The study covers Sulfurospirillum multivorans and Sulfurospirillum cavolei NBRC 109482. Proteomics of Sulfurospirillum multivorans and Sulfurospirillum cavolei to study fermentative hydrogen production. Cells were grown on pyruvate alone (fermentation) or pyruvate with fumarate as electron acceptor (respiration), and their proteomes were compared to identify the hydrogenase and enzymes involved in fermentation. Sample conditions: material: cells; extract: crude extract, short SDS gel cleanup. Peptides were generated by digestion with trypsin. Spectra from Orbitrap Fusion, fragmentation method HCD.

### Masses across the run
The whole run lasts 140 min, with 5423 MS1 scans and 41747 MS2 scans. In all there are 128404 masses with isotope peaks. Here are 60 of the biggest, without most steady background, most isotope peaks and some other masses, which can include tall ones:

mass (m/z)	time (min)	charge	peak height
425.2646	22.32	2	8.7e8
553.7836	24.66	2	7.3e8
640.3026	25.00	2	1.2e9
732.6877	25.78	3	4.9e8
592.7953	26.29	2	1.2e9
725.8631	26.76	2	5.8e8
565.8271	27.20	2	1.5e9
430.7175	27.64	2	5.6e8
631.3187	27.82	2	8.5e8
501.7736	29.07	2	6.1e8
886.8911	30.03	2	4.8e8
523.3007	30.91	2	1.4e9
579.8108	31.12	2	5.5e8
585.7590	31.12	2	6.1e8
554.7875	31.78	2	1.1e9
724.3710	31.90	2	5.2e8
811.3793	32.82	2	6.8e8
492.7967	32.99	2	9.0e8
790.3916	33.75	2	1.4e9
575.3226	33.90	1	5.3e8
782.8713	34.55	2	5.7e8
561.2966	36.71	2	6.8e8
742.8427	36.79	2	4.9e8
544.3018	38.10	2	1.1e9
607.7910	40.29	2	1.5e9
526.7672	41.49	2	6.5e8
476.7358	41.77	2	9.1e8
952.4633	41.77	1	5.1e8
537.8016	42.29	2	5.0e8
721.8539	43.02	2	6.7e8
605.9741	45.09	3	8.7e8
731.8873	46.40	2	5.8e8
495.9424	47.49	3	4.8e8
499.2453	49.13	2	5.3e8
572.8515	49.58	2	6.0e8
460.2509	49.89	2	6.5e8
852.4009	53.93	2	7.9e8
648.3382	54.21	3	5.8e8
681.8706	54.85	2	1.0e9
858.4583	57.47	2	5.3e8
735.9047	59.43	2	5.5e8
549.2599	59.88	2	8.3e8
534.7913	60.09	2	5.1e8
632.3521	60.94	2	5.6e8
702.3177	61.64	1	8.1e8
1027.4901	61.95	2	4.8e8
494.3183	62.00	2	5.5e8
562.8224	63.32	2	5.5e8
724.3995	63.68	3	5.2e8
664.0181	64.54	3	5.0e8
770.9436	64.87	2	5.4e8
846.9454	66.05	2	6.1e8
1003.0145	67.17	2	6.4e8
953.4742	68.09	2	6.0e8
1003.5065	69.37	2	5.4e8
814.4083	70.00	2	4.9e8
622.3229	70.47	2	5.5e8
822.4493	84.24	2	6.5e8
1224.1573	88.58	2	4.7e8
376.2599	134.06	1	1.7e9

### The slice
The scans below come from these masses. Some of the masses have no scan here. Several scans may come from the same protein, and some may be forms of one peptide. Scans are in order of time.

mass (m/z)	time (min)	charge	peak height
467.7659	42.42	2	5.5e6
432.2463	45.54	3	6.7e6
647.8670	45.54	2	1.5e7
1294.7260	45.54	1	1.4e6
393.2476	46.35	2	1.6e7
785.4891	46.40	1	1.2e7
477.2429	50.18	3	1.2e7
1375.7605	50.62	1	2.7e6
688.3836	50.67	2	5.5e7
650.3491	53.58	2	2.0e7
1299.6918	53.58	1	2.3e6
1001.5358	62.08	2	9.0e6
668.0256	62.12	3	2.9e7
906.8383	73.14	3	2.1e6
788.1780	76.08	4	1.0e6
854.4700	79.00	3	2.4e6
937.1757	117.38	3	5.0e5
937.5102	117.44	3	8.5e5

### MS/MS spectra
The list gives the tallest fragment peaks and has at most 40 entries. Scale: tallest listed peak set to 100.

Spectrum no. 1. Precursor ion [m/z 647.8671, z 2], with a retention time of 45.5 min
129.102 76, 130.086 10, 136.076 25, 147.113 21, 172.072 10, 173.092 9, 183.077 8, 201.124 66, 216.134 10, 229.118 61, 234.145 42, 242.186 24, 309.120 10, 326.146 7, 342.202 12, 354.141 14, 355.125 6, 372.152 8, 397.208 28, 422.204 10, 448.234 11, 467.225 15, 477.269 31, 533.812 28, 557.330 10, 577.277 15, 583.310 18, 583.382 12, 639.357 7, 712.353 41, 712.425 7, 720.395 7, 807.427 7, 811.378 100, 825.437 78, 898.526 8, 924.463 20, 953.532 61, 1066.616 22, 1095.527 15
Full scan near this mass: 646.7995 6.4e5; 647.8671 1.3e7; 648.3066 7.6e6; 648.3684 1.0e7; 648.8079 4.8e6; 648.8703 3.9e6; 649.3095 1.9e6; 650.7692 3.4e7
Best candidate: DIIKIESVYSK (prob. 0.99)
From: Carboxy-terminal-processing protease (prc2, A0AA86DYI4)
What each peak is: y(1)-H2O+ = 129.102; y(1)-NH3+ = 130.086; immonium Y = 136.076; y(1)+ = 147.113; a(2)+ = 201.124; y(2)-H2O+ = 216.134; b(2)+ = 229.118; y(2)+ = 234.145; int(IK) = 242.186; b(3)+ = 342.202; y(3)+ = 397.208; y(8)++ = 477.269; y(9)++ = 533.812; y(5)+ = 583.310; b(5)+ = 583.382; prec-NH3++ = 639.357; y(6)+ = 712.353; b(6)+ = 712.425; y(7)-H2O+ = 807.427; y(7)+ = 825.437; b(8)+ = 898.526; y(8)+ = 953.532; y(9)+ = 1066.616

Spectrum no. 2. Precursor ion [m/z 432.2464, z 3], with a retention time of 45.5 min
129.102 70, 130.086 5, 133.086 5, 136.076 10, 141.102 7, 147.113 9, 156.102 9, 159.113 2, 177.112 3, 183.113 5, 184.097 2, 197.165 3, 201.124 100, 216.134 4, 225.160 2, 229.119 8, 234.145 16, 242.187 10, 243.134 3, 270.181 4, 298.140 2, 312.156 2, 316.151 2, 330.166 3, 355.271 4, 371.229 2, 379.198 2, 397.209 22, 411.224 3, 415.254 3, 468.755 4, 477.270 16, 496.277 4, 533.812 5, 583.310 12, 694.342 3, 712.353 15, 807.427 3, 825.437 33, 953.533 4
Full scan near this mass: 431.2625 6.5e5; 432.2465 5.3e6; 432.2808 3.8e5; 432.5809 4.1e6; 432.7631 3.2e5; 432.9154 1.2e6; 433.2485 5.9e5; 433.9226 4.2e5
The same neutral mass as scan 1, at another charge and at about the same time. Recurring here: that scan's y(2)+, y(3)+, y(5)+, y(6)+, y(7)+, y(8)+, y(8)++ and y(9)++.
Best candidate: DIIKIESVYSK (prob. 0.99)
From: Carboxy-terminal-processing protease (prc2, A0AA86DYI4)
What each peak is: y(1)-H2O+ = 129.102; y(1)-NH3+ = 130.086; immonium Y = 136.076; y(1)+ = 147.113; a(2)+ = 201.124; y(2)-H2O+ = 216.134; b(2)+ = 229.119; y(2)+ = 234.145; int(IK) = 242.187; int(IE) = 243.134; int(ESV-H2O) = 298.140; int(IES-H2O) = 312.156; int(ESV) = 316.151; int(IES) = 330.166; int(IIK) = 355.271; int(KIE) = 371.229; y(3)-H2O+ = 379.198; y(3)+ = 397.209; y(8)-NH3++ = 468.755; y(8)++ = 477.270; y(4)+ = 496.277; y(9)++ = 533.812; y(5)+ = 583.310; y(6)-H2O+ = 694.342; y(6)+ = 712.353; y(7)-H2O+ = 807.427; y(7)+ = 825.437; y(8)+ = 953.533

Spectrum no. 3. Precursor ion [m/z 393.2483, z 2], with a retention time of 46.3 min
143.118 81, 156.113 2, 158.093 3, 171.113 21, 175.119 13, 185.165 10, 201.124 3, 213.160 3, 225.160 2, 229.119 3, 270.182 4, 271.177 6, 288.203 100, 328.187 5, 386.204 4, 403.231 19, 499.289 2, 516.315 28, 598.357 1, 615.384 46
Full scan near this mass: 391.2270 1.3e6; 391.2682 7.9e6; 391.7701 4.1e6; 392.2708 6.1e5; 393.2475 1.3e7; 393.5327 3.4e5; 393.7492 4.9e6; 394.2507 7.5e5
Best candidate: GIVLDLR (prob. 0.99)
From: Carboxy-terminal-processing protease (prc2, A0AA86DYI4)
What each peak is: a(2)+ = 143.118; y(1)-NH3+ = 158.093; b(2)+ = 171.113; y(1)+ = 175.119; int(IV-CO) = 185.165; int(LD-CO) = 201.124; int(IV) = 213.160; int(LD) = 229.119; b(3)+ = 270.182; y(2)-NH3+ = 271.177; y(2)+ = 288.203; int(VLD) = 328.187; y(3)-NH3+ = 386.204; y(3)+ = 403.231; y(4)-NH3+ = 499.289; y(4)+ = 516.315; y(5)-NH3+ = 598.357; y(5)+ = 615.384

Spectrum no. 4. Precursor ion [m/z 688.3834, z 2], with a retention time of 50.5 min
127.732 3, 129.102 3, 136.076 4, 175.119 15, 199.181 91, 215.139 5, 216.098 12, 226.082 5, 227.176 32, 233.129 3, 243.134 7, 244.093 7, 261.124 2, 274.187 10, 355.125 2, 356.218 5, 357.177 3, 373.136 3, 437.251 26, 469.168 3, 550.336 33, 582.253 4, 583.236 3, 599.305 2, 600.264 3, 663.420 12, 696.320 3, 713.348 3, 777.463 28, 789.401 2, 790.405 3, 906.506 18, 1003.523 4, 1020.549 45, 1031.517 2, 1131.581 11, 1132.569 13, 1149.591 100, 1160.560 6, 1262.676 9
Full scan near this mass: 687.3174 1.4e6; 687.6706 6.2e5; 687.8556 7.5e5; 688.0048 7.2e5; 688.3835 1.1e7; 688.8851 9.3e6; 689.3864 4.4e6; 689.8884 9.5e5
Best candidate: IIENENILYVR (prob. 0.99)
From: Carboxy-terminal-processing protease (prc2, A0AA86DYI4)
What each peak is: immonium Y = 136.076; y(1)+ = 175.119; a(2)+ = 199.181; int(IE-CO) = 215.139; int(EN-CO) = 216.098; int(EN-H2O) = 226.082; b(2)+ = 227.176; int(IE) = 243.134; int(EN) = 244.093; y(2)+ = 274.187; int(ENE-H2O) = 355.125; b(3)+ = 356.218; int(IEN) = 357.177; int(ENE) = 373.136; y(3)+ = 437.251; y(4)+ = 550.336; b(5)+ = 599.305; y(5)+ = 663.420; b(6)-NH3+ = 696.320; b(6)+ = 713.348; y(6)+ = 777.463; y(7)+ = 906.506; y(8)-NH3+ = 1003.523; y(8)+ = 1020.549; y(9)-H2O+ = 1131.581; y(9)-NH3+ = 1132.569; y(9)+ = 1149.591; y(10)+ = 1262.676

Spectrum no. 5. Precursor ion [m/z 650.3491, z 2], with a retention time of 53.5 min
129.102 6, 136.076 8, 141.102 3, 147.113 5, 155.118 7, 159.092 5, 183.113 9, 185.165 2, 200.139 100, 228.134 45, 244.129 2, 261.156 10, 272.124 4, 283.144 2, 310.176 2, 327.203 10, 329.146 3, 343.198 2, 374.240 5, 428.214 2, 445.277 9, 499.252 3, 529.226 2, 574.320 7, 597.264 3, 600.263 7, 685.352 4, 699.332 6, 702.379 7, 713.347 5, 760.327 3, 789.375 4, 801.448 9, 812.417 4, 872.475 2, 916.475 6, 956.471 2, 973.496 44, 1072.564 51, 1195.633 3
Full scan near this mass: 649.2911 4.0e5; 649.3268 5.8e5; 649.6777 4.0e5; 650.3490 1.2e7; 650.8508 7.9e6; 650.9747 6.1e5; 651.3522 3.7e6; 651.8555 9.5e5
Best candidate: NIVGDVQEAINK (prob. 0.99)
From: Carboxy-terminal-processing protease (prc2, A0AA86DYI4)
What each peak is: y(1)-H2O+ = 129.102; y(1)+ = 147.113; a(2)+ = 200.139; b(2)+ = 228.134; y(2)-NH3+ = 244.129; y(2)+ = 261.156; int(VGD) = 272.124; b(3)-NH3+ = 310.176; b(3)+ = 327.203; int(QEA) = 329.146; y(3)+ = 374.240; int(VQEA) = 428.214; y(4)+ = 445.277; b(5)+ = 499.252; y(5)+ = 574.320; y(6)-NH3+ = 685.352; y(6)+ = 702.379; y(7)+ = 801.448; y(8)+ = 916.475; y(9)-NH3+ = 956.471; y(9)+ = 973.496; y(10)+ = 1072.564

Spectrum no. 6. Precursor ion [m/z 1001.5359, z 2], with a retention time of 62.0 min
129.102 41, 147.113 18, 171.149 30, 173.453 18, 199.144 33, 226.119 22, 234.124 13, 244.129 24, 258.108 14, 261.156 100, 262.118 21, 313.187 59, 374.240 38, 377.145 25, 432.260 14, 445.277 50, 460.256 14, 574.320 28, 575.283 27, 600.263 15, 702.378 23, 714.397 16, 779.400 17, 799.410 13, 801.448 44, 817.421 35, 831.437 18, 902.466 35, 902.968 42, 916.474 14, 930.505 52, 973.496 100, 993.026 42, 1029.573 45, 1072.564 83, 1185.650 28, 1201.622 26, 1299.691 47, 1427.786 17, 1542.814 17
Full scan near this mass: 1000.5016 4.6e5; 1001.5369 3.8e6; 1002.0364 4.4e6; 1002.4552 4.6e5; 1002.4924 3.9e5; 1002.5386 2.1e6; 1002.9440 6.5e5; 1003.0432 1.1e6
Compared with scan 5, the neutral mass is about 702.37 Da heavier. The peaks in common include scan 5's y(3)+, y(4)+, y(5)+, y(6)+, y(7)+, y(8)+, y(9)+ and y(10)+. Shifted by that mass: scan 5's b(2)+ to 930.505 (b(8)+ here), b(3)+ to 1029.573 (b(9)+ here), b(5)+ to 1201.622 (b(11)+ here).
Best candidate: VVNFDKNIVGDVQEAINK (prob. 0.99)
From: Carboxy-terminal-processing protease (prc2, A0AA86DYI4)
What each peak is: y(1)-H2O+ = 129.102; y(1)+ = 147.113; a(2)+ = 171.149; b(2)+ = 199.144; int(NF-CO) = 234.124; y(2)-NH3+ = 244.129; int(QE) = 258.108; y(2)+ = 261.156; int(NF) = 262.118; b(3)+ = 313.187; y(3)+ = 374.240; int(NFD) = 377.145; a(4)+ = 432.260; y(4)+ = 445.277; b(4)+ = 460.256; y(5)+ = 574.320; b(5)+ = 575.283; y(6)+ = 702.378; y(13)++ = 714.397; b(14)++ = 779.400; b(7)-H2O+ = 799.410; y(7)+ = 801.448; b(7)+ = 817.421; y(16)++ = 902.466; y(16)++ M+1 = 902.968; y(8)+ = 916.474; b(8)+ = 930.505; y(9)+ = 973.496; prec-NH3++ = 993.026; b(9)+ = 1029.573; y(10)+ = 1072.564; y(11)+ = 1185.650; b(11)+ = 1201.622; y(12)+ = 1299.691; y(13)+ = 1427.786; y(14)+ = 1542.814

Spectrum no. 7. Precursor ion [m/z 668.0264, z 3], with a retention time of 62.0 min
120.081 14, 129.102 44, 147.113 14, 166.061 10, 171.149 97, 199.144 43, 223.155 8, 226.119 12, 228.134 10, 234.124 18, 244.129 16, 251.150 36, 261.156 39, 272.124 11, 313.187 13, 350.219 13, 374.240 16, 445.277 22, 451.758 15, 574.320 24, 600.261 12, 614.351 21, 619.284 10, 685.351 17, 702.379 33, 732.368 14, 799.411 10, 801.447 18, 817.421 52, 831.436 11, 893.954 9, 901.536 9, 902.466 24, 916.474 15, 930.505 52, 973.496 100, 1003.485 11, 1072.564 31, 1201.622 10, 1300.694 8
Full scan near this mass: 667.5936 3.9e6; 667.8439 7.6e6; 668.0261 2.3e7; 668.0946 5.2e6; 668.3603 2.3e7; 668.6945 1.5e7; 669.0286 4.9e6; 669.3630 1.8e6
Same neutral mass as scan 6, at another charge and at about the same time. The peaks in common include scan 6's y(4)+, y(5)+, y(6)+, y(7)+, y(8)+, y(9)+, y(10)+ and y(16)++.
Best candidate: VVNFDKNIVGDVQEAINK (prob. 0.99)
From: Carboxy-terminal-processing protease (prc2, A0AA86DYI4)
What each peak is: immonium F = 120.081; y(1)-H2O+ = 129.102; y(1)+ = 147.113; a(2)+ = 171.149; b(2)+ = 199.144; int(NI) = 228.134; y(2)-NH3+ = 244.129; y(2)+ = 261.156; int(VGD) = 272.124; b(3)+ = 313.187; y(3)+ = 374.240; y(4)+ = 445.277; y(5)+ = 574.320; y(6)-NH3+ = 685.351; y(6)+ = 702.379; b(7)-H2O+ = 799.411; y(7)+ = 801.447; b(7)+ = 817.421; y(16)-NH3++ = 893.954; y(16)++ = 902.466; y(8)+ = 916.474; b(8)+ = 930.505; y(9)+ = 973.496; y(10)+ = 1072.564; b(11)+ = 1201.622; b(12)+ = 1300.694

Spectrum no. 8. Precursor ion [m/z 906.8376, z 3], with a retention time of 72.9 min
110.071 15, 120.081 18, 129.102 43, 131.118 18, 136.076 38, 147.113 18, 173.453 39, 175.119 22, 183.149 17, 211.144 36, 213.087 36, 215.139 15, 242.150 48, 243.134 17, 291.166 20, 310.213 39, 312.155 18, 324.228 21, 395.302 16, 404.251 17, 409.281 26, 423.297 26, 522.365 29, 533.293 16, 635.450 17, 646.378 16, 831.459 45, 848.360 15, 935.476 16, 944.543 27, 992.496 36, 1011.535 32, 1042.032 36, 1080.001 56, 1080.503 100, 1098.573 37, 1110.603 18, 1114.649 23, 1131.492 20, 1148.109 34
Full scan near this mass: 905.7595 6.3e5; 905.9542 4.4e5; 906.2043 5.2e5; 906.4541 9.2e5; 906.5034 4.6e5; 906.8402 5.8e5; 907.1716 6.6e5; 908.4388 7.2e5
Best candidate: LPLVVLVNGGSASASEIVSGALQDHKR with an M+1 precursor (prob. 0.90)
From: Carboxy-terminal-processing protease (prc2, A0AA86DYI4)
What each peak is: immonium H = 110.071; y(1)+ = 175.119; a(2)+ = 183.149; b(2)+ = 211.144; int(GAL) = 242.150; int(PLV) = 310.213; b(3)+ = 324.228; a(4)+ = 395.302; int(PLVV) = 409.281; b(4)+ = 423.297; b(5)+ = 522.365; b(6)+ = 635.450; y(19)++ = 935.476; y(20)++ = 992.496; y(9)+ = 1011.535; y(21)++ = 1042.032; y(22)++ = 1098.573; y(10)+ = 1110.603; y(23)++ = 1148.109

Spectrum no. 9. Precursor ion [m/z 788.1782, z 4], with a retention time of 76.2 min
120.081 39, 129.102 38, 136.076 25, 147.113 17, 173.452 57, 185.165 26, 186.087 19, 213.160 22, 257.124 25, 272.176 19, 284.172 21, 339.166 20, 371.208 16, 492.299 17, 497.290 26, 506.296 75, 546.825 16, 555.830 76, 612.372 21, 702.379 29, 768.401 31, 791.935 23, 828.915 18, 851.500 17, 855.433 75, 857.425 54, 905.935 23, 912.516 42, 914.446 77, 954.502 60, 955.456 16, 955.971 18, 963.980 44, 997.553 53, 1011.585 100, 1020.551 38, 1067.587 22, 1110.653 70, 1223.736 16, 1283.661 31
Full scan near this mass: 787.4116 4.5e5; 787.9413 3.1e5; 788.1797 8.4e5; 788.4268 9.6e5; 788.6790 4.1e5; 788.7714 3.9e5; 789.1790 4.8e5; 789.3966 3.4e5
Best candidate: SGTNTKLPLVVLVNGGSASASEIVSGALQDHK (prob. 0.90)
From: Carboxy-terminal-processing protease (prc2, A0AA86DYI4)
What each peak is: y(1)-H2O+ = 129.102; y(1)+ = 147.113; int(LV-CO) = 185.165; int(LV) = 213.160; y(2)+ = 284.172; b(10)-H2O++ = 497.290; b(10)++ = 506.296; b(11)-H2O++ = 546.825; b(11)++ = 555.830; b(12)++ = 612.372; b(7)+ = 702.379; y(7)+ = 768.401; y(17)++ = 828.915; y(8)+ = 855.433; y(18)++ = 857.425; y(19)-NH3++ = 905.935; b(9)+ = 912.516; y(19)++ = 914.446; y(9)+ = 954.502; y(20)++ = 963.980; b(10)+ = 1011.585; y(10)+ = 1067.587; b(11)+ = 1110.653; b(12)+ = 1223.736; y(12)+ = 1283.661

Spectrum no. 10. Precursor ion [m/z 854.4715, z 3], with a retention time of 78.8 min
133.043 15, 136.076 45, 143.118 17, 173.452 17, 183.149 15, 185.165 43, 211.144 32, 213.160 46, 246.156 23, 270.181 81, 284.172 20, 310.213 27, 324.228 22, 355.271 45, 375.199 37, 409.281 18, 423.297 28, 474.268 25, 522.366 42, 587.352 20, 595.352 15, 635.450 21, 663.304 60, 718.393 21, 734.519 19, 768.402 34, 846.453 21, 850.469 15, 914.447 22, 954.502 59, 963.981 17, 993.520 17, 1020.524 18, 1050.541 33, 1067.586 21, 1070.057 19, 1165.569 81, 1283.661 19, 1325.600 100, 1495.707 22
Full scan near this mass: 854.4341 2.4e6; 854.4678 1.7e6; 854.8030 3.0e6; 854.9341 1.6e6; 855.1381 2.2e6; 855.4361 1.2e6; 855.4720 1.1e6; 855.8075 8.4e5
Relative to scan 9, the neutral mass is about 588.29 Da lighter. Recurring here: scan 9's y(2)+, y(7)+, y(9)+, y(10)+, y(12)+, y(19)++ and y(20)++. Moved by the same mass: scan 9's b(9)+ to 324.228 (b(3)+ here), b(10)+ to 423.297 (b(4)+ here), b(11)+ to 522.366 (b(5)+ here), b(12)+ to 635.450 (b(6)+ here).
Best candidate: LPLVVLVNGGSASASEIVSGALQDHK (prob. 0.90)
From: Carboxy-terminal-processing protease (prc2, A0AA86DYI4)
What each peak is: a(2)+ = 183.149; b(2)+ = 211.144; y(2)+ = 284.172; int(PLV) = 310.213; b(3)+ = 324.228; int(PLVV) = 409.281; b(4)+ = 423.297; b(5)+ = 522.366; b(6)+ = 635.450; b(7)+ = 734.519; y(7)+ = 768.402; y(19)++ = 914.447; y(9)+ = 954.502; y(20)++ = 963.981; y(21)++ = 1020.524; y(10)+ = 1067.586; y(22)++ = 1070.057; y(12)+ = 1283.661

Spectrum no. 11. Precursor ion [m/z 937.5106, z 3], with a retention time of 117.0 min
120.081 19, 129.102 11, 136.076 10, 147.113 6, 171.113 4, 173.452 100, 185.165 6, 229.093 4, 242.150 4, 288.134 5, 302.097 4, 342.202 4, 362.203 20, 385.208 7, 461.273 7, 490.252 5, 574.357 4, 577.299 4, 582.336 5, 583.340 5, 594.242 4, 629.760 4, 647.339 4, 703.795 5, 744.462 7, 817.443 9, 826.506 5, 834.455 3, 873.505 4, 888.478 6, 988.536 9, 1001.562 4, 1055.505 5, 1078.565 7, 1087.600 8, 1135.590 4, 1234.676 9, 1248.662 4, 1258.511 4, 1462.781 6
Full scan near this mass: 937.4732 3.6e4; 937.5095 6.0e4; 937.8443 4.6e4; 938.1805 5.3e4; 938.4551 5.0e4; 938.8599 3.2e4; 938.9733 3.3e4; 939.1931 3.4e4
Best candidate: NNPGGLLNQAVGLVDIFVDEGIIVSQK with an M+1 precursor (prob. 0.99)
From: Carboxy-terminal-processing protease (prc2, A0AA86DYI4)
What each peak is: immonium F = 120.081; y(1)-H2O+ = 129.102; y(1)+ = 147.113; b(2)+ = 229.093; int(DEG) = 302.097; y(3)+ = 362.203; int(GLVD) = 385.208; y(4)+ = 461.273; y(5)+ = 574.357; y(7)+ = 744.462; y(8)+ = 873.505; y(9)+ = 988.536; b(11)+ = 1078.565; y(10)+ = 1087.600; b(12)+ = 1135.590; y(11)+ = 1234.676; b(13)+ = 1248.662

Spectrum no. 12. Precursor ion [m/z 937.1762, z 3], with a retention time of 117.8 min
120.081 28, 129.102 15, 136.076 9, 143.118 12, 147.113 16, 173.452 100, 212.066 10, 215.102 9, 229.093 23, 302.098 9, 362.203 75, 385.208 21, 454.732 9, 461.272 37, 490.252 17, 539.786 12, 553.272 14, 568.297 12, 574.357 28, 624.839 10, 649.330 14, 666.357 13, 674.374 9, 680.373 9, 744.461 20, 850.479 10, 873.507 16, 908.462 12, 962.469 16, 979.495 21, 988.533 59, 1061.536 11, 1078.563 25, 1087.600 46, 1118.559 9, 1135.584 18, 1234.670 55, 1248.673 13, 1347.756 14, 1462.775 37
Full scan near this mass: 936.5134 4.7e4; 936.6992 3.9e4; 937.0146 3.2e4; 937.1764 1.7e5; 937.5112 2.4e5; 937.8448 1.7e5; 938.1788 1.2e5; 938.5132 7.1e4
Best candidate: NNPGGLLNQAVGLVDIFVDEGIIVSQK (prob. 0.99)
From: Carboxy-terminal-processing protease (prc2, A0AA86DYI4)
What each peak is: immonium F = 120.081; y(1)-H2O+ = 129.102; y(1)+ = 147.113; b(2)-NH3+ = 212.066; int(VD) = 215.102; b(2)+ = 229.093; int(DEG) = 302.098; y(3)+ = 362.203; int(GLVD) = 385.208; y(4)+ = 461.272; b(6)+ = 553.272; y(5)+ = 574.357; b(7)-NH3+ = 649.330; b(7)+ = 666.357; y(12)++ = 674.374; y(7)+ = 744.461; y(8)+ = 873.507; b(9)+ = 908.462; b(10)-NH3+ = 962.469; b(10)+ = 979.495; y(9)+ = 988.533; b(11)-NH3+ = 1061.536; b(11)+ = 1078.563; y(10)+ = 1087.600; b(12)-NH3+ = 1118.559; b(12)+ = 1135.584; y(11)+ = 1234.670; b(13)+ = 1248.673; b(15)+ = 1462.775

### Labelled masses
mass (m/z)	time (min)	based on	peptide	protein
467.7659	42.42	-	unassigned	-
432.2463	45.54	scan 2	DIIKIESVYSK	prc2
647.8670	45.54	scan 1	DIIKIESVYSK	prc2
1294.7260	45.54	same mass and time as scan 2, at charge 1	DIIKIESVYSK	prc2
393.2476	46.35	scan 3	GIVLDLR	prc2
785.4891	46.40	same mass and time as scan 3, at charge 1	GIVLDLR	prc2
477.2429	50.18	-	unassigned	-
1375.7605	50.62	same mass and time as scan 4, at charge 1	IIENENILYVR	prc2
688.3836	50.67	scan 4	IIENENILYVR	prc2
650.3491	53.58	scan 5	NIVGDVQEAINK	prc2
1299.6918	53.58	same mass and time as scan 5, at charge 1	NIVGDVQEAINK	prc2
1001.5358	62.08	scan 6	VVNFDKNIVGDVQEAINK	prc2
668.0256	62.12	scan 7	VVNFDKNIVGDVQEAINK	prc2
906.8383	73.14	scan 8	LPLVVLVNGGSASASEIVSGALQDHKR with an M+1 precursor	prc2
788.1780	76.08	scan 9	SGTNTKLPLVVLVNGGSASASEIVSGALQDHK	prc2
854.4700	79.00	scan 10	LPLVVLVNGGSASASEIVSGALQDHK	prc2
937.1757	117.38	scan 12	NNPGGLLNQAVGLVDIFVDEGIIVSQK	prc2
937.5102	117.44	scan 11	NNPGGLLNQAVGLVDIFVDEGIIVSQK with an M+1 precursor	prc2

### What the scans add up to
- Scans 1, 2, 3, 4, 5, 6, 7, 8, 9, 10, 11 and 12: 9 peptides of Carboxy-terminal-processing protease (prc2, A0AA86DYI4). These scans cover residues 184-223, 229-262 and 277-309 of its 443 residues.